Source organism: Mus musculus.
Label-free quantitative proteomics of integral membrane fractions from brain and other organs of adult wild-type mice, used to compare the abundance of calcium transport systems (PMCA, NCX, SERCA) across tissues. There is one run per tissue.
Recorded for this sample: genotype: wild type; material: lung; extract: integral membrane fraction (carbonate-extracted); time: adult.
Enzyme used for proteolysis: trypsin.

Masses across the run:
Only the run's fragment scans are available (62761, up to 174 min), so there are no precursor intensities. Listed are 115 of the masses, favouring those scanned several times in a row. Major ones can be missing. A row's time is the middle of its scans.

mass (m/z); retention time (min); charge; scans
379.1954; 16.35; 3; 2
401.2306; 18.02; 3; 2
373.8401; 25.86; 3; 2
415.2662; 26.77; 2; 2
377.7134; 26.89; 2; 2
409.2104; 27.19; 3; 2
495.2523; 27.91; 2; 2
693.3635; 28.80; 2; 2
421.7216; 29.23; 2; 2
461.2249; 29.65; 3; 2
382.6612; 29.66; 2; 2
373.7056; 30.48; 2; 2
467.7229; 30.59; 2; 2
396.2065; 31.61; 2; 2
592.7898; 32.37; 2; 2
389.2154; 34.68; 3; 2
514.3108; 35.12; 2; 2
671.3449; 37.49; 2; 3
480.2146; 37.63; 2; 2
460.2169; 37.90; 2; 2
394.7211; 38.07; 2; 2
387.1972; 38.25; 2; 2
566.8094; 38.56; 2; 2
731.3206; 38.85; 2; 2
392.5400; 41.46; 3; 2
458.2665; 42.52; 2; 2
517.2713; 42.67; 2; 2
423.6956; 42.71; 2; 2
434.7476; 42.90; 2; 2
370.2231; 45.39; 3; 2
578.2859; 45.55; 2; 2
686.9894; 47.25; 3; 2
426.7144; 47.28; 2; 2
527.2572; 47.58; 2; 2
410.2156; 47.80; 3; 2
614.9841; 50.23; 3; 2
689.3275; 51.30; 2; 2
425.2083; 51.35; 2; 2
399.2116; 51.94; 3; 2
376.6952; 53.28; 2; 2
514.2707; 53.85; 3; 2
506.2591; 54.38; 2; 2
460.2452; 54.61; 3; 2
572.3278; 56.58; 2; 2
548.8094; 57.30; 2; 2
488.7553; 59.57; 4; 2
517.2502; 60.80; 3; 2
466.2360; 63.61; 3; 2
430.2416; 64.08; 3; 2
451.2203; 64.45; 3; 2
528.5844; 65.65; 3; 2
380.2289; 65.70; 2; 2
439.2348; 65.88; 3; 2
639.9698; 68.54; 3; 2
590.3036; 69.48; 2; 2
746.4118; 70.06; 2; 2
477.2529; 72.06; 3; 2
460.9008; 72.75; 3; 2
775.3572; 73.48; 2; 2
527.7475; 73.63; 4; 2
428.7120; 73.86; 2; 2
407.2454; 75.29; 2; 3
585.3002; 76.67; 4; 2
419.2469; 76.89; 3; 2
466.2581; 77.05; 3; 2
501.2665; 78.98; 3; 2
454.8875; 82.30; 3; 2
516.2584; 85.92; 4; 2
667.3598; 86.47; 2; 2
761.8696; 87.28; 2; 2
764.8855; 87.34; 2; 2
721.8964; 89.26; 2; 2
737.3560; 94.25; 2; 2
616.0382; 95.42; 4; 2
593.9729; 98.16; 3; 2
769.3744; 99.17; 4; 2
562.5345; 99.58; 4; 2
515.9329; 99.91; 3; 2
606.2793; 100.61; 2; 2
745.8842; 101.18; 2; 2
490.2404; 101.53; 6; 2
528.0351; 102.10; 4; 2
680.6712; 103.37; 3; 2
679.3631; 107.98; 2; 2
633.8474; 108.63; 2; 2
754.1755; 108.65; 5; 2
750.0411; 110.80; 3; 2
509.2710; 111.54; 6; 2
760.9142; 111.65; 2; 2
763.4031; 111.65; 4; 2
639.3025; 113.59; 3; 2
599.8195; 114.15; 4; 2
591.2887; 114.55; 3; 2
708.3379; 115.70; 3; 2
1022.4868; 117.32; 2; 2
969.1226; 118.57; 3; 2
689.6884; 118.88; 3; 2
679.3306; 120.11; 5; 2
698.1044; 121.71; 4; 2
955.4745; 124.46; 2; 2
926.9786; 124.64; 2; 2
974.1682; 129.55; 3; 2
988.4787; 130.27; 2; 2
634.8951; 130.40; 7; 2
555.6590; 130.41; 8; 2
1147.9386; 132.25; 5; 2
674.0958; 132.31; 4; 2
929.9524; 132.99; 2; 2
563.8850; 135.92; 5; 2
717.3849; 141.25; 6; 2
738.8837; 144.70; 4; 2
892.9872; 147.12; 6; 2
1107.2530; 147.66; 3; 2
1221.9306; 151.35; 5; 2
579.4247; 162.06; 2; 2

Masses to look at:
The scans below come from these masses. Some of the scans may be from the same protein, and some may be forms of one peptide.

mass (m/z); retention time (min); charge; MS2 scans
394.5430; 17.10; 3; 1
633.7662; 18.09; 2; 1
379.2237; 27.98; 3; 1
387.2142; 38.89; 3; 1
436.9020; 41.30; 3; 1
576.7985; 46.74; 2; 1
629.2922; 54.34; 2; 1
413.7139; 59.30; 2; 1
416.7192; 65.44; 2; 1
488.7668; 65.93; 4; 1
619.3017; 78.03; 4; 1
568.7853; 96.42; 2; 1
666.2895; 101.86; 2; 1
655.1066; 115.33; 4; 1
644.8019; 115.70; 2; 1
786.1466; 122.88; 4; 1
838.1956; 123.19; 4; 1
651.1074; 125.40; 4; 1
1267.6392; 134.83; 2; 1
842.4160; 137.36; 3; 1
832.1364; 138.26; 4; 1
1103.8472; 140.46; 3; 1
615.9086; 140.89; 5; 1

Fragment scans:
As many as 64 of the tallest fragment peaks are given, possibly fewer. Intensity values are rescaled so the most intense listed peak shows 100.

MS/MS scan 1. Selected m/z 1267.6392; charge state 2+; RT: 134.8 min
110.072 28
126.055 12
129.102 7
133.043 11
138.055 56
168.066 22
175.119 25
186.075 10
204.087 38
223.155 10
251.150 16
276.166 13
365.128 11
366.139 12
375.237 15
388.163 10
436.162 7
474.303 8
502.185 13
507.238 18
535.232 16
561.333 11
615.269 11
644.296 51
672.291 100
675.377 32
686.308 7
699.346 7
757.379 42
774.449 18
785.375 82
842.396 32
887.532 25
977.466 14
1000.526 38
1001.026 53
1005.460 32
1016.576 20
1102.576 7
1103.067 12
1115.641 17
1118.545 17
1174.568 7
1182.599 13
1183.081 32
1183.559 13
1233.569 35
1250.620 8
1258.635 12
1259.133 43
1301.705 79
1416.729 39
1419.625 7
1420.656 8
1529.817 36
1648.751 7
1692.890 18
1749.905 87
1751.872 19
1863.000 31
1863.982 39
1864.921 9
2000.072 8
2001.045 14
Matched peaks:
ion	m/z
b6	672.291
y16	1749.905
b7	785.375
y12	1301.705
y18++ M+1	1001.026
a6	644.296
parent-NH3++	1259.133
a7	757.379
y13	1416.729
y18++	1000.526
y14	1529.817
b11	1233.569
b9	1005.460
y6	675.377
b8	842.396
y17	1863.000
H immonium	110.072
y1	175.119
y8	887.532
y9	1016.576
y15	1692.890
y7	774.449
a5	507.238
b10	1118.545
y10	1115.641
internal HL	251.150
b5	535.232
y3	375.237
a9	977.466
y2	276.166
internal C(cam)GFH	502.185
parent-H2O++	1258.635
y5	561.333
internal C(cam)GF	365.128
C(cam) immonium	133.043
b4	388.163
internal HL-CO	223.155
y4	474.303
b13	1419.625
y20++	1102.576
Top candidate: AVC(cam)GFHLGYLDGEVELVNSVVTR
Assignment confidence: 0.99

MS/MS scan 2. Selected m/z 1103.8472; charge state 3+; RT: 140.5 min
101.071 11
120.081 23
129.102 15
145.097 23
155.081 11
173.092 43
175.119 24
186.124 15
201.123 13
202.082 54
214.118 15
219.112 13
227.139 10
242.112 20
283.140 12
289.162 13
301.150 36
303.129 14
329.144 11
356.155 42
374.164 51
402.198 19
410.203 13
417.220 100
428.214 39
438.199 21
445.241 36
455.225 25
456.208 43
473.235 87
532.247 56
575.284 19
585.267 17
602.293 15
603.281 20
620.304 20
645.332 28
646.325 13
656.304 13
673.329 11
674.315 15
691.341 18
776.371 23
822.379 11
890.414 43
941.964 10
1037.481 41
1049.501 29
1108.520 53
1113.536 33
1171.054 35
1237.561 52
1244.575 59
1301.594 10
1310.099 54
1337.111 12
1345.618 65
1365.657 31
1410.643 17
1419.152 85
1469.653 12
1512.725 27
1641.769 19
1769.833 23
Matched peaks:
ion	m/z
y3	417.220
b5	473.235
y23++	1419.152
y22++	1345.618
y20++	1244.575
y4	532.247
internal SN	202.082
y21++	1310.099
y9	1108.520
y10	1237.561
b4	374.164
b2	173.092
y7	890.414
b5-NH3	456.208
b4-H2O	356.155
y8	1037.481
a5	445.241
internal SNV	301.150
y19++	1171.054
y18++	1113.536
y11	1365.657
y17++	1049.501
y5	645.332
y12	1512.725
b5-H2O	455.225
y1	175.119
F immonium	120.081
y14	1769.833
a2	145.097
y6	776.371
b6	620.304
b3-H2O	242.112
b6-NH3	603.281
y13	1641.769
internal TSNV	402.198
b7	691.341
y23-NH3++	1410.643
internal NV-CO	186.124
b7-NH3	674.315
b6-H2O	602.293
internal NV	214.118
internal TSN	303.129
internal FA	219.112
y2	289.162
internal SNV-H2O	283.140
y22-NH3++	1337.111
b8	822.379
b2-H2O	155.081
Q immonium	101.071
b7-H2O	673.329
y21-NH3++	1301.594
y15++	941.964
Top candidate: ATSNVFAMFDQSQIQEFKEAFNMIDQNR
Assignment confidence: 0.99

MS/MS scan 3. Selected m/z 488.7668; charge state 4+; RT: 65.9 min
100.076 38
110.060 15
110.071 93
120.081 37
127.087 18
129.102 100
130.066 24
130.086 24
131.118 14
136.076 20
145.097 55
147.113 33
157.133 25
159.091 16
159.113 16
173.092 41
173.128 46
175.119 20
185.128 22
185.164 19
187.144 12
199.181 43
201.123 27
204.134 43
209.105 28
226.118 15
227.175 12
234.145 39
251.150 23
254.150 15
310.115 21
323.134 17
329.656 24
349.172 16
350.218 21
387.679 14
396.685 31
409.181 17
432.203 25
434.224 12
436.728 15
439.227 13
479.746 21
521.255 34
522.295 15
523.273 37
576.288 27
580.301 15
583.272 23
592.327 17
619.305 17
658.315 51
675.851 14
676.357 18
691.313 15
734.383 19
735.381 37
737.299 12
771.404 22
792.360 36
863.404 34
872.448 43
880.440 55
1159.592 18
Matched peaks:
ion	m/z
y1-H2O	129.102
H immonium	110.071
a2	145.097
y6	658.315
y8	872.448
y2	204.134
b2	173.092
y15+++	523.273
y5	521.255
y1	147.113
y4-NH3++	209.105
y1-NH3	130.086
y6++	329.656
y7	771.404
internal VIH	350.218
y11	1159.592
y11++	580.301
y8++	436.728
b3-H2O	254.150
internal TLHS	439.227
y4	434.224
Top candidate: ATVIHATVTSVTLHSTEGK
Assignment confidence: 0.99

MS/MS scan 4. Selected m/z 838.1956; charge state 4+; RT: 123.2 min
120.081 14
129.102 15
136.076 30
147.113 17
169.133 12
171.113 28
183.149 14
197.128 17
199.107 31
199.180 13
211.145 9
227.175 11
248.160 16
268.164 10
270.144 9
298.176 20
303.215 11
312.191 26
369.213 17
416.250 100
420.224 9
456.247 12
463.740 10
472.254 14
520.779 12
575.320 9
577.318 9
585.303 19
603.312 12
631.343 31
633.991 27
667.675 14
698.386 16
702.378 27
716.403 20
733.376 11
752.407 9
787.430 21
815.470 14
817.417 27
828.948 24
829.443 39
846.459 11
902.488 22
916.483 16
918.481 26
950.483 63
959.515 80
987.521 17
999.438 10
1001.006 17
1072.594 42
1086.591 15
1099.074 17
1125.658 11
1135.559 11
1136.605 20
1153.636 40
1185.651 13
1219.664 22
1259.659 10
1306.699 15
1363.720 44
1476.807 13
Matched peaks:
ion	m/z
y20++	950.483
b10	1153.636
Y immonium	136.076
y8	817.417
y20+++	633.991
y20-CH4SO++	918.481
internal PVT	298.176
b10-NH3	1136.605
y21++	1001.006
y1	147.113
y10	987.521
y23++	1099.074
y9	916.483
y15-NH3++	698.386
y1-H2O	129.102
y11	1086.591
b8++	472.254
y21+++	667.675
y12	1185.651
b9++	520.779
y2	303.215
b8-NH3++	463.740
b10++	577.318
Top candidate: QGLYDRLPPLPVTPGM(ox)EGAGVVVAVGEGVGDRK
Assignment confidence: 0.90

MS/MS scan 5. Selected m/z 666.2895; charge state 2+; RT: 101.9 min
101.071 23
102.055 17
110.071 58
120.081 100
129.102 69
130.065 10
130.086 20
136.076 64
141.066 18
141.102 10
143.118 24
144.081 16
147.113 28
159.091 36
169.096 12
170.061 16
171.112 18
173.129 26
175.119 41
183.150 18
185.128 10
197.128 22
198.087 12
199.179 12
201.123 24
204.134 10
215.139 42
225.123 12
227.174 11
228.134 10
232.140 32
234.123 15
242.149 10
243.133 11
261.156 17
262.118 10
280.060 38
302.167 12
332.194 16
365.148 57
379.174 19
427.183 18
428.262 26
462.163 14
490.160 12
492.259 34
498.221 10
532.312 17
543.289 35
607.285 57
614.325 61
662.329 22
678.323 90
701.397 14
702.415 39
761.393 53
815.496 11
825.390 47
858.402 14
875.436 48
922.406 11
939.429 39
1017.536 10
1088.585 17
Matched peaks:
ion	m/z
F immonium	120.081
y6	678.323
y6-CH4SO	614.325
y5	607.285
y7-CH4SO	761.393
y8-CH4SO	875.436
y7	825.390
y1	175.119
y8	939.429
b3	280.060
y5-CH4SO	543.289
y4	492.259
y2	232.140
y4-CH4SO	428.262
y3	379.174
b5-NH3	490.160
y8-NH3	922.406
Top candidate: AC(triox)GLNFADLM(ox)GR
Assignment confidence: 0.85
Runners-up: another sequence or form (confidence 0.15)

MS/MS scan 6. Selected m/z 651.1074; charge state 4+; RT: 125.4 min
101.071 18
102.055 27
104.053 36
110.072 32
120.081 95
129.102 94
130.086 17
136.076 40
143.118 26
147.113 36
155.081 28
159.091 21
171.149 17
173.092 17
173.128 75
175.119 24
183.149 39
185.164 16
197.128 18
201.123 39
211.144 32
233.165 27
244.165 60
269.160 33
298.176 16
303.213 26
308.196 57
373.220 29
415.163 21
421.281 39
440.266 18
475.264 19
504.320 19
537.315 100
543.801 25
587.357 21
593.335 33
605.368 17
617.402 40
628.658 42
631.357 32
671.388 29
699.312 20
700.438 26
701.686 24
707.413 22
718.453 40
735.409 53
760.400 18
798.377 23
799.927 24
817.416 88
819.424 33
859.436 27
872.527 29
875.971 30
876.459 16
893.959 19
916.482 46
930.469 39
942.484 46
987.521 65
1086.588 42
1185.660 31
Against scan 4, the neutral mass is about 748.35 Da lighter. Shared peaks include that scan's y1, y2, y8, y9, y10, y11 and y12.
Matched peaks:
ion	m/z
y1-H2O	129.102
y8	817.416
internal VT-CO	173.128
y10	987.521
b3	308.196
y16++	735.409
y9	916.482
y20++	942.484
y20+++	628.658
y11	1086.588
b7	718.453
b6	617.402
a2	183.149
b4	421.281
internal VT	201.123
M immonium	104.053
y1	147.113
y12++	593.335
b2	211.144
y6	631.357
y12	1185.660
y14++	671.388
b9	872.527
internal PG	155.081
E immonium	102.055
y2	303.213
b7-H2O	700.438
y11++	543.801
y17++	799.927
internal PGME	415.163
y4+++	159.091
y4	475.264
y19++	893.959
internal PPLPV	504.320
y7	760.400
internal PV	197.128
y1-NH3	130.086
internal PPLPVT	605.368
internal PVT	298.176
Top candidate: LPPLPVTPGMEGAGVVVAVGEGVGDRK
Assignment confidence: 0.95

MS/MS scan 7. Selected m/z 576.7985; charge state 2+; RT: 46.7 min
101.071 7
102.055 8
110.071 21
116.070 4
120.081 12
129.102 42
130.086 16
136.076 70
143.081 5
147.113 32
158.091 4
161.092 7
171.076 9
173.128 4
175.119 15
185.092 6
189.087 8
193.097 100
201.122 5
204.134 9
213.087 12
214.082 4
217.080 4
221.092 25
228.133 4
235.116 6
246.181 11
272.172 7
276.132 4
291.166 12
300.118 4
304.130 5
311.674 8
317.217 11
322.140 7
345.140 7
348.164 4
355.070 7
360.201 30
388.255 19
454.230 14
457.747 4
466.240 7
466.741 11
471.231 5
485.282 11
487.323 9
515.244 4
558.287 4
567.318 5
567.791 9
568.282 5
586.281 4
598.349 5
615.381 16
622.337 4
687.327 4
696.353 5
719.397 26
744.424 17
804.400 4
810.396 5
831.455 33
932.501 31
Matched peaks:
ion	m/z
a2	193.097
Y immonium	136.076
y1-H2O	129.102
y8	831.455
y1	147.113
y9	932.501
b2	221.092
y4	388.255
y7	744.424
y1-NH3	130.086
y6	615.381
y3	317.217
y2	246.181
parent-H2O++	567.791
y5	487.323
internal TS-H2O	171.076
internal TS	189.087
E immonium	102.055
b3	322.140
Q immonium	101.071
internal TS-CO	161.092
internal SEQ	345.140
parent-NH3++	568.282
b3-H2O	304.130
internal AA	143.081
y6-NH3	598.349
y9-H2O++	457.747
internal SE	217.080
internal QV	228.133
Top candidate: GYTSEQVAAVK
Assignment confidence: 0.99

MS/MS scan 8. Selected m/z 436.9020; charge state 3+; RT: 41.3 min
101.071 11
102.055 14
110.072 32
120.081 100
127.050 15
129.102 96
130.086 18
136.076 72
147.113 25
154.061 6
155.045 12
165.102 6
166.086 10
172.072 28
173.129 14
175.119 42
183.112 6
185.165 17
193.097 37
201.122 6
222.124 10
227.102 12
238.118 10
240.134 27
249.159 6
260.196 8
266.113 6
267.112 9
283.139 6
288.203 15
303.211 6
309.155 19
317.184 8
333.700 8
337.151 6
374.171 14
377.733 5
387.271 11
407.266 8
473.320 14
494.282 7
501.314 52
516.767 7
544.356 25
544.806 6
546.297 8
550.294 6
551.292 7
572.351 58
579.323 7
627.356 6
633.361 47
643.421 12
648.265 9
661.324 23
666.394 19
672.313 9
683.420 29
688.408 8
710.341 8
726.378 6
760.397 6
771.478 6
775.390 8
Relative to scan 7, the neutral mass is about 156.10 Da heavier. Shifted by that mass: that scan's y1 to 303.211 (y2 here), y3 to 473.320 (y4 here), y4 to 544.356 (y5 here), y5 to 643.421 (y6 here), y6 to 771.478 (y7 here).
Matched peaks:
ion	m/z
Y immonium	136.076
y1	175.119
a2	193.097
y5	544.356
E immonium	102.055
y4	473.320
y6	643.421
Q immonium	101.071
b6-H2O	648.265
y9++	494.282
y10++	544.806
y7	771.478
y2	303.211
y7-NH3++	377.733
Top candidate: GYTSEQVAAVKR
Assignment confidence: 0.99

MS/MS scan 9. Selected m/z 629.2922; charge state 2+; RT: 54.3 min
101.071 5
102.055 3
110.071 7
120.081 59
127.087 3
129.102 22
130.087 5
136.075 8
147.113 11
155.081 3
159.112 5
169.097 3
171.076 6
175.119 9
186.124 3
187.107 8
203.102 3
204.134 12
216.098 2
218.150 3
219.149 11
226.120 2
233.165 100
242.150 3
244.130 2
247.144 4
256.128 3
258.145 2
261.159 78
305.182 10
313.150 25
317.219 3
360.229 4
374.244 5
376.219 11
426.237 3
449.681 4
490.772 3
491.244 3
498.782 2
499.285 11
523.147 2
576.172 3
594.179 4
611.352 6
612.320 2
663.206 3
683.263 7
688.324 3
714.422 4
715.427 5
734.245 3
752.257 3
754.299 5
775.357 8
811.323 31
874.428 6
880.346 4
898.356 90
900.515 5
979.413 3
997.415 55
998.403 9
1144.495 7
Matched peaks: none made
Top candidate: no confident match

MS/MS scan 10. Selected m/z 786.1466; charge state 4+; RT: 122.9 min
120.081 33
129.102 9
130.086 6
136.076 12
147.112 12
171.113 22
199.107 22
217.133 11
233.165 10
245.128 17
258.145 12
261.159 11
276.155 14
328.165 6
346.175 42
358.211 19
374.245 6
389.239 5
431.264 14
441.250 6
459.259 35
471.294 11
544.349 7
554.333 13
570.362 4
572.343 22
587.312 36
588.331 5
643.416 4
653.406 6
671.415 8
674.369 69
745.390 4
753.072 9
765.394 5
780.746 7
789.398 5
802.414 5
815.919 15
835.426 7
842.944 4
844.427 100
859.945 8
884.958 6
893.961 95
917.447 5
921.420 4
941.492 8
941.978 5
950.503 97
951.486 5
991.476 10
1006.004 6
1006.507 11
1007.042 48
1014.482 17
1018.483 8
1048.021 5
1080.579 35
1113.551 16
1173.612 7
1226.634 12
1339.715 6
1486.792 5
Matched peaks:
ion	m/z
y8	674.369
y12-H2O	1113.551
b14-NH3++	815.919
Y immonium	136.076
b17++ M+1	1006.507
b16++	941.492
b15++	859.945
y11	1018.483
b17++	1006.004
y10	917.447
y9	802.414
b12++	745.390
b7	921.420
Top candidate: C(pyrocam)LREEIHKDLLVTGAYEITDQSGGAGGLR
Assignment confidence: 0.35
Runners-up: another sequence or form (confidence 0.65)

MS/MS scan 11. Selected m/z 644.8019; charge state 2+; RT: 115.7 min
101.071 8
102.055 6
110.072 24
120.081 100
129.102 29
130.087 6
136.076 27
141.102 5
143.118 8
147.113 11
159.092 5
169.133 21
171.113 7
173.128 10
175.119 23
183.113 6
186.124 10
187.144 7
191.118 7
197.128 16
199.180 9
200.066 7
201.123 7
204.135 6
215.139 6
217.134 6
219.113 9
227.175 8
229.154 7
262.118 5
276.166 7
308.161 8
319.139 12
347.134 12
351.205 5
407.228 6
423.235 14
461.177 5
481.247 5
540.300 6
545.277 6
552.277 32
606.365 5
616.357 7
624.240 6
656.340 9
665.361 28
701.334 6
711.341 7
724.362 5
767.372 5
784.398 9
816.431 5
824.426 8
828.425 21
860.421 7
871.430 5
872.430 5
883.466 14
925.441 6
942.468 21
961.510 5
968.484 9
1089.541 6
Matched peaks:
ion	m/z
F immonium	120.081
y4	552.277
y5	665.361
Y immonium	136.076
y1	175.119
y7	942.468
y6	828.425
y3	423.235
b3	347.134
a3	319.139
b2	200.066
y2	276.166
y8	1089.541
y7-NH3	925.441
b5	624.240
y8++	545.277
E immonium	102.055
internal NF	262.118
b4	461.177
Top candidate: (fo)-GNFNYIEFTR
Assignment confidence: 0.90

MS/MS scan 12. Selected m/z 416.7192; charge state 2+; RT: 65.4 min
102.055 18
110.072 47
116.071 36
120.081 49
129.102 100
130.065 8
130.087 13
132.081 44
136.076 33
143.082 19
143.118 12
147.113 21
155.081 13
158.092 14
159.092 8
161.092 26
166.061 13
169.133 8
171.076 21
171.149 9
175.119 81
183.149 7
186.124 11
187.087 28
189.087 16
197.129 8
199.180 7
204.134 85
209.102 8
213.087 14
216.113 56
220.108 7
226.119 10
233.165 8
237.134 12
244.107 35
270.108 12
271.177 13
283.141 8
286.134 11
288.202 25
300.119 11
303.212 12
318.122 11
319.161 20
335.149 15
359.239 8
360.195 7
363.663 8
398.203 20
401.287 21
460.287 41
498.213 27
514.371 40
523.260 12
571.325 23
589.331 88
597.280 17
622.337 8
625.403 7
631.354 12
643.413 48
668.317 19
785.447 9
Matched peaks:
ion	m/z
y5	589.331
y1	175.119
a2	216.113
y4	460.287
b2	244.107
y2	288.202
y5-H2O	571.325
E immonium	102.055
y1-NH3	158.092
y2-NH3	271.177
y3	359.239
W immonium	159.092
Top candidate: GWETAIR
Assignment confidence: 0.99

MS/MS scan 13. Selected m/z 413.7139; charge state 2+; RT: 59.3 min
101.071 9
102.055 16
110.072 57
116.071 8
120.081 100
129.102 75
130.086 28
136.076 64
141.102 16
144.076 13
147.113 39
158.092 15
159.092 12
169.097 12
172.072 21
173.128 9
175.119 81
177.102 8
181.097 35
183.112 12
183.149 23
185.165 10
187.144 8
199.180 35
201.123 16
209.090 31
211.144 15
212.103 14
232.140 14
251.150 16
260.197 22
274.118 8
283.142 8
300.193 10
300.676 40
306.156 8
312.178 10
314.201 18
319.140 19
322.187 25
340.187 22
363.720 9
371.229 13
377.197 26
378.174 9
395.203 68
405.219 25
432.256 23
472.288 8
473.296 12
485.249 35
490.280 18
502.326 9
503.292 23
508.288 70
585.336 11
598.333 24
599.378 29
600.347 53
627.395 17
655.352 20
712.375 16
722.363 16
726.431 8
Matched peaks:
ion	m/z
F immonium	120.081
y1	175.119
y4	508.288
y3	395.203
Y immonium	136.076
b2	172.072
y5	655.352
b3	319.140
y4-H2O	490.280
y6	712.375
y1-NH3	158.092
y2	232.140
a2	144.076
y3-NH3	378.174
Top candidate: NGFIYGR
Assignment confidence: 0.99

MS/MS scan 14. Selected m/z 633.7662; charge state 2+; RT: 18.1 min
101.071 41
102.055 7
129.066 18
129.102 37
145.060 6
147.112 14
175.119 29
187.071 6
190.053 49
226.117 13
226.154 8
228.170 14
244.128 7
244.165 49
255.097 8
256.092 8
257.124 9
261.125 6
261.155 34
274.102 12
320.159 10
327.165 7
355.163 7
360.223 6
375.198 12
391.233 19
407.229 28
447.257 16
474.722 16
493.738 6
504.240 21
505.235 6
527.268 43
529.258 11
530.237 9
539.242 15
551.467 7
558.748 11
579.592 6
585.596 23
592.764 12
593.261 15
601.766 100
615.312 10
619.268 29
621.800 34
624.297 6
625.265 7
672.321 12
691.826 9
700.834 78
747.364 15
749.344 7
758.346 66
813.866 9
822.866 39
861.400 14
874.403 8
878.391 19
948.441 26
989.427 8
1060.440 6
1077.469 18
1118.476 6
Matched peaks:
ion	m/z
parent-CH4SO++	601.766
b1	190.053
y5	619.268
y1	175.119
y8	948.441
y4	504.240
y9	1077.469
y8++	474.722
y9++	539.242
y6	747.364
y7	861.400
y3	375.198
y9-H2O++	530.237
b2-CH4SO	255.097
E immonium	102.055
Top candidate: (ac)-M(ox)ESNKDEAER
Assignment confidence: 0.99

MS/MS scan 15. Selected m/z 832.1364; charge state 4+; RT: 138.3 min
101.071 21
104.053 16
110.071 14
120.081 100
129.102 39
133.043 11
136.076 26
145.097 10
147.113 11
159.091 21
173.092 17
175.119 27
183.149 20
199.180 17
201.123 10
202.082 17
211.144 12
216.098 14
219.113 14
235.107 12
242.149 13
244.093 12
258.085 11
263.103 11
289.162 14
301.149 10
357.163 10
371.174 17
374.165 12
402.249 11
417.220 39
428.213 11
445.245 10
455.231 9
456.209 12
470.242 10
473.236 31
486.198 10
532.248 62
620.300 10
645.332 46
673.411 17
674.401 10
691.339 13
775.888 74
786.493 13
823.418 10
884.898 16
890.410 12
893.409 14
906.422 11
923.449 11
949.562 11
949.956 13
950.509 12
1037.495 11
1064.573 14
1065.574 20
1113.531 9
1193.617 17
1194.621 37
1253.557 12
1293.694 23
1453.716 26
Relative to scan 2, this peptide measures about 16.00 Da heavier. The peaks in common include scan 2's b5, b6, b7, y1, y2, y3, y4 and y5. Shifted by that mass, divided by the ion's charge: scan 2's y10 to 1253.557, y15++ to 949.956.
Matched peaks:
ion	m/z
F immonium	120.081
y4	532.248
y5	645.332
y3	417.220
b5	473.236
y1	175.119
Q immonium	101.071
b2	173.092
internal SN	202.082
y14-NH3++	884.898
M immonium	104.053
y2	289.162
internal QS	216.098
internal FA	219.113
y14++	893.409
internal QI	242.149
b7	691.339
y15++	949.956
b5-NH3	456.209
internal FD-CO	235.107
y10	1253.557
internal DQ	244.093
b4	374.165
internal FD	263.103
a2	145.097
b6	620.300
internal SNV	301.149
Top candidate: ATSNVFAMFDQSQIQEFKEAFNM(ox)IDQNR
Assignment confidence: 0.95
Looks chimeric with: LPC(cam)VEDYLSAILNR (2+, m/z 831.93): b2 211.144, b3 371.174, y3 402.249, b4 470.242, y9 1064.573, y10 1193.617

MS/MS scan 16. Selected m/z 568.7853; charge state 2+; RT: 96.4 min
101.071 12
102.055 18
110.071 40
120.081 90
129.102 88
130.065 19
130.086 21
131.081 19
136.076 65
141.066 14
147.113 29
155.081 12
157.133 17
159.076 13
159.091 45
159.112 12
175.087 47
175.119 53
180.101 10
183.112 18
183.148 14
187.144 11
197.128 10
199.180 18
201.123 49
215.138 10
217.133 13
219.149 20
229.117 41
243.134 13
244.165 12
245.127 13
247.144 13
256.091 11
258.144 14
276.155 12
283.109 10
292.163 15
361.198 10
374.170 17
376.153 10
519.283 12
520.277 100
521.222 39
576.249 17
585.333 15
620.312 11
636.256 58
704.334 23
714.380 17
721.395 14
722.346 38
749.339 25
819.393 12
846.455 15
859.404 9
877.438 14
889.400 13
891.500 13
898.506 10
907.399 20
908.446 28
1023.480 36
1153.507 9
Matched peaks:
ion	m/z
y4	520.277
F immonium	120.081
y1-H2O	129.102
a2	201.123
W immonium	159.091
b2	229.117
y5	722.346
y8	1023.480
y1	147.113
y7	908.446
y5-H2O	704.334
y1-NH3	130.086
E immonium	102.055
internal PFE	374.170
y2-H2O	258.144
y2	276.155
Top candidate: IDSVW(ox)PFEK
Assignment confidence: 0.90

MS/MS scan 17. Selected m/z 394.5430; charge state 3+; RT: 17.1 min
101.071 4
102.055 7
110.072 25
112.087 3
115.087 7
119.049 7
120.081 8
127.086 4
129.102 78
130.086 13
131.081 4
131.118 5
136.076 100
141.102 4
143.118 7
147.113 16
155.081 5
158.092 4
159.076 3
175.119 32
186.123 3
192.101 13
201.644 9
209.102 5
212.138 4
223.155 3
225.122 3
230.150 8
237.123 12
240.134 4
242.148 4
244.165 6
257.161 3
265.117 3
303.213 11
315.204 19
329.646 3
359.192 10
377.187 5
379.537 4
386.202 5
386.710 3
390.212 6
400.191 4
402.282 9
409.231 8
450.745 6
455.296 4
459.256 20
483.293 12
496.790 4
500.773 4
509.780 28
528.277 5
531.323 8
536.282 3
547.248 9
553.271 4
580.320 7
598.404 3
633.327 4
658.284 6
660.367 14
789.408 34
Matched peaks:
ion	m/z
Y immonium	136.076
y6	789.408
y1	175.119
y8++	509.780
y7++	459.256
y5	660.367
a2	237.123
y2	303.213
internal TKE	359.192
y3++	201.644
y3	402.282
internal TK	230.150
y4	531.323
E immonium	102.055
y7-NH3++	450.745
y6-H2O++	386.202
internal TK-H2O	212.138
y8-H2O++	500.773
y1-NH3	158.092
y4-H2O++	257.161
b2	265.117
R-NH3 immonium	112.087
Top candidate: YTKEEEVKR
Assignment confidence: 0.99

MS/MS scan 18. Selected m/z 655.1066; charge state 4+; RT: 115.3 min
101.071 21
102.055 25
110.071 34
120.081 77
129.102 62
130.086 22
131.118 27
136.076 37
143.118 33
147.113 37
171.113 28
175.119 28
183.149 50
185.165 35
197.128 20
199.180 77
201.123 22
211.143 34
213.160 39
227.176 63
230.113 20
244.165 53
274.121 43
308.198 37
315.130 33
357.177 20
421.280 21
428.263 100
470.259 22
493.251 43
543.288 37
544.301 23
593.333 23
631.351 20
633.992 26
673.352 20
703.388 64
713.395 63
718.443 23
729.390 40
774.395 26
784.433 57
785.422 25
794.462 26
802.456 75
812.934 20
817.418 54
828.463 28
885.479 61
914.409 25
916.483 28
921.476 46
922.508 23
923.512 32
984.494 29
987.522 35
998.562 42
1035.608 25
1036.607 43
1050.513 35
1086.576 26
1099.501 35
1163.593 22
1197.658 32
Compared with scan 6, the neutral mass is about 16.00 Da heavier. The peaks in common include that scan's b7, y1, y6, y8, y9, y10, y11 and y12++. Shifted by that mass, divided by the ion's charge: that scan's y20+++ to 633.992.
Matched peaks:
ion	m/z
y1-H2O	129.102
y8	817.418
a2	183.149
y1	147.113
b3	308.198
y10	987.522
b2	211.143
y9	916.483
y11	1086.576
y20+++	633.992
E immonium	102.055
y12++	593.333
b7	718.443
y1-NH3	130.086
b4	421.280
y6	631.351
Top candidate: LPPLPVTPGM(ox)EGAGVVVAVGEGVGDRK
Assignment confidence: 0.90

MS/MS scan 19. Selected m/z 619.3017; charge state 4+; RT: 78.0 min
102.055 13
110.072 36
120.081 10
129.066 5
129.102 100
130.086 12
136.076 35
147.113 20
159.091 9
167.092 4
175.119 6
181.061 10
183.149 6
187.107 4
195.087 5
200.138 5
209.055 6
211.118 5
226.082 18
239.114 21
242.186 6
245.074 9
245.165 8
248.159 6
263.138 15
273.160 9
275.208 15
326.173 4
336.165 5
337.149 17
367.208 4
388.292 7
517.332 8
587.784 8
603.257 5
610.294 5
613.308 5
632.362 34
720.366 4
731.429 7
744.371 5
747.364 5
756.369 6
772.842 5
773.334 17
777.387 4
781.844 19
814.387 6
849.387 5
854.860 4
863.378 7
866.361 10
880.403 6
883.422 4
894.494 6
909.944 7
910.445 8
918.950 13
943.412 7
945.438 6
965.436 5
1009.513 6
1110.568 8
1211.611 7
Matched peaks:
ion	m/z
y1-H2O	129.102
H immonium	110.072
Y immonium	136.076
y5	632.362
internal TH	239.114
y1	147.113
b14-H2O++	781.844
b2-H2O	226.082
y2	275.208
internal YV	263.138
a1	102.055
y15++	918.950
y1-NH3	130.086
internal DE	245.074
y15-NH3++	910.445
y4	517.332
y9	1110.568
y10	1211.611
y6	731.429
y3	388.292
y15-H2O++	909.944
b15-H2O++	863.378
y12++	756.369
y7	894.494
internal IK	242.186
b9-H2O	945.438
y8	1009.513
y19+++	744.371
internal THP	336.165
internal TH-CO	211.118
y12-H2O++	747.364
internal PID	326.173
Top candidate: ENGVTHPIDYHTTDYVDEIKK
Assignment confidence: 0.99

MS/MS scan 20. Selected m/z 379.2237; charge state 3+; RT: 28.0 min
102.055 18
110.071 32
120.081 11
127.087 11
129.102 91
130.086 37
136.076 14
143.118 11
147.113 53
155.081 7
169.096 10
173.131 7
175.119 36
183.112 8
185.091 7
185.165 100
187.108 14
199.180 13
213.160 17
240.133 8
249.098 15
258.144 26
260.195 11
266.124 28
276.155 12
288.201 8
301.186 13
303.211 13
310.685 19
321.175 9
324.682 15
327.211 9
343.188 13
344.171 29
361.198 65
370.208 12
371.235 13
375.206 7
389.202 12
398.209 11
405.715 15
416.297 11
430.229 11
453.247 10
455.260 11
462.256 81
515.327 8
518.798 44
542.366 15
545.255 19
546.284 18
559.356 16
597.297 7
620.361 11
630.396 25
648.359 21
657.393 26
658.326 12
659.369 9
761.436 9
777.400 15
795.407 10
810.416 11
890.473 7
Matched peaks:
ion	m/z
a2	185.165
y1-H2O	129.102
y8++	462.256
y1	147.113
y9++	518.798
y1-NH3	130.086
H immonium	110.071
y2-H2O	258.144
E immonium	102.055
b2	213.160
y7++	405.715
y2	276.155
y7	810.416
y8-H2O++	453.247
internal LGR	327.211
y5	597.297
Top candidate: VLLGRPSHEK
Assignment confidence: 0.99

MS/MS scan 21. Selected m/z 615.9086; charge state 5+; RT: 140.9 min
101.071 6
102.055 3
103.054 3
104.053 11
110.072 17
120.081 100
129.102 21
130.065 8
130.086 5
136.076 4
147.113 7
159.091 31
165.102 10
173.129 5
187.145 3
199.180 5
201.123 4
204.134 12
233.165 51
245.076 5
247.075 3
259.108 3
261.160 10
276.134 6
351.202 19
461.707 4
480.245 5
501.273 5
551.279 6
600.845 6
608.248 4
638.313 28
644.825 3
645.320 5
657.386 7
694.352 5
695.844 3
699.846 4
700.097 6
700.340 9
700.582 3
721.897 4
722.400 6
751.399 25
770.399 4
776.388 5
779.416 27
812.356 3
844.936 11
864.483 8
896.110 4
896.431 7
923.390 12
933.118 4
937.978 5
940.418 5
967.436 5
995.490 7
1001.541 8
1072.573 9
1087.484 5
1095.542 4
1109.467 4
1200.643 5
Matched peaks: none made
Top candidate: no confident match

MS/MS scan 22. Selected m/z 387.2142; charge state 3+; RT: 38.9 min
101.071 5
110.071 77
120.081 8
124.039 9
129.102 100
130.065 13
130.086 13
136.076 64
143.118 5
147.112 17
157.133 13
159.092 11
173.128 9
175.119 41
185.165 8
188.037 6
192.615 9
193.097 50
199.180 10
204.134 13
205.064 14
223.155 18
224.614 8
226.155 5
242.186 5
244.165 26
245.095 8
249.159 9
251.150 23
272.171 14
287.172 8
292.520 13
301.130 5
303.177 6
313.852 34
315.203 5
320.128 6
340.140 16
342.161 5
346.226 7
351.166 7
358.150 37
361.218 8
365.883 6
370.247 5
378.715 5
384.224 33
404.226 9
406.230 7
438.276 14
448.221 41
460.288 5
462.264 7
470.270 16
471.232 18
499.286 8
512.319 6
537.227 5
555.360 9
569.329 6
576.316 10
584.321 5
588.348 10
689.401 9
Matched peaks:
ion	m/z
y1-H2O	129.102
H immonium	110.071
Y immonium	136.076
a2	193.097
y4	448.221
b3	358.150
y8+++	313.852
y4-CH4SO	384.224
b4	471.232
y1	147.112
y8++	470.270
b3-H2O	340.140
y8-CH4SO++	438.276
y2	204.134
y1-NH3	130.086
y5	576.316
y4-CH4SO++	192.615
y6	689.401
y4++	224.614
y3-CH4SO	287.172
y3	351.166
parent-CH4SO+++	365.883
y5-CH4SO	512.319
b5	584.321
Top candidate: GYHLLKPM(ox)GK
Assignment confidence: 0.99

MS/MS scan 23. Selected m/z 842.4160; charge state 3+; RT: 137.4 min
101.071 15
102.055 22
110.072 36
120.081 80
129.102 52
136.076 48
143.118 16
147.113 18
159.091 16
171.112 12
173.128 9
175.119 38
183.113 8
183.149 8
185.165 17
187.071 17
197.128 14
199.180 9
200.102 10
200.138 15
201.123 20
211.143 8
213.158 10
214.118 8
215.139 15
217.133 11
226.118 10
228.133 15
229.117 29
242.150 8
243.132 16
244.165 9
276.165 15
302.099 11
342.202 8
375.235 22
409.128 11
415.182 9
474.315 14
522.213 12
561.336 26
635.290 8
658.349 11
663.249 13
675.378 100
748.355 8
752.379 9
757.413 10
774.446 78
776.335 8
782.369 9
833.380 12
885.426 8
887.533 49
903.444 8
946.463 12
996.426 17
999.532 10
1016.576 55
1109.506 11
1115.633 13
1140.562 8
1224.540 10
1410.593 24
Relative to scan 1, the neutral mass is about 9.04 Da lighter. The peaks in common include scan 1's y2, y3, y5, y6, y7, y8, y9 and y10. Moved by the same mass: that scan's b6 to 663.249, b7 to 776.335, b9 to 996.426, b10 to 1109.506, b11 to 1224.540.
Matched peaks:
ion	m/z
y6	675.378
F immonium	120.081
y7	774.446
y9	1016.576
y8	887.533
Y immonium	136.076
y1	175.119
H immonium	110.072
internal LD	229.117
y5	561.336
b13	1410.593
E immonium	102.055
y3	375.235
internal VT	201.123
internal GE	187.071
b9	996.426
internal LV-CO	185.165
internal EL	243.132
a2	143.118
internal EL-CO	215.139
y2	276.165
y10	1115.633
b6	663.249
b2	171.112
b10	1109.506
y6-NH3	658.349
internal DGE	302.099
y9-NH3	999.532
internal LV	213.158
b11	1224.540
y7-NH3	757.413
internal LDGE	415.182
internal VT-CO	173.128
b7	776.335
internal VEL	342.202
internal VT-H2O	183.113
internal VN	214.118
Top candidate: AVC(triox)GFHLGYLDGEVELVNSVVTR
Assignment confidence: 0.85
Runners-up: another sequence or form (confidence 0.15)

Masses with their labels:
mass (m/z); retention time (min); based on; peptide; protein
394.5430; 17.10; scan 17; YTKEEEVKR; Mtmr12
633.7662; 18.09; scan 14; (ac)-M(ox)ESNKDEAER; Dnajb12
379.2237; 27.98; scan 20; VLLGRPSHEK; Iyd
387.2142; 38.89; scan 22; GYHLLKPM(ox)GK; Vat1
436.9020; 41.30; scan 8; GYTSEQVAAVKR; Dnajb12
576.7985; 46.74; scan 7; GYTSEQVAAVK; Dnajb12
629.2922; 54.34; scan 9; not assigned; -
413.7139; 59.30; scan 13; NGFIYGR; Pm20d1
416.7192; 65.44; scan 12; GWETAIR; Prkd2
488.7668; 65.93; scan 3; ATVIHATVTSVTLHSTEGK; Pcyox1l
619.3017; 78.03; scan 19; ENGVTHPIDYHTTDYVDEIKK; Vat1
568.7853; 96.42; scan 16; IDSVW(ox)PFEK; Vat1
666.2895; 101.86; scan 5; AC(triox)GLNFADLM(ox)GR; Vat1
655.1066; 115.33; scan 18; LPPLPVTPGM(ox)EGAGVVVAVGEGVGDRK; Vat1
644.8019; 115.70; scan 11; (fo)-GNFNYIEFTR; Myl12b
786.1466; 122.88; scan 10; C(pyrocam)LREEIHKDLLVTGAYEITDQSGGAGGLR (only a guess); Tmed10, if the peptide is right
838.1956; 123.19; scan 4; QGLYDRLPPLPVTPGM(ox)EGAGVVVAVGEGVGDRK; Vat1
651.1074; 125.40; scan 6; LPPLPVTPGMEGAGVVVAVGEGVGDRK; Vat1
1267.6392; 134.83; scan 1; AVC(cam)GFHLGYLDGEVELVNSVVTR; Vat1
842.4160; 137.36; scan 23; AVC(triox)GFHLGYLDGEVELVNSVVTR; Vat1
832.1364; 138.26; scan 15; ATSNVFAMFDQSQIQEFKEAFNM(ox)IDQNR; Myl12b (or a close relative)
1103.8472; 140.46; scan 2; ATSNVFAMFDQSQIQEFKEAFNMIDQNR; Myl12b (or a close relative)
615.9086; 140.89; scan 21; not assigned; -

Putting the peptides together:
- Scans 1, 4, 5, 6, 16, 18, 19, 22 and 23: 7 peptides of Synaptic vesicle membrane protein VAT-1 homolog (Vat1, Q62465). These scans cover residues 98-142, 244-264, 285-294, 335-357 and 371-379 of its 406 residues.
- Scans 2, 11 and 15: 2 peptides of Myosin regulatory light chain 12B (Myl12b, Q3THE2). These scans cover residues 18-45 and 152-161 of its 172 residues. 1 of the peptides could also come from a close relative.
- Scans 7, 8 and 14: 3 peptides of DnaJ homolog subfamily B member 12 (Dnajb12, Q9QYI4). These scans cover residues 1-10 and 94-105 of its 376 residues.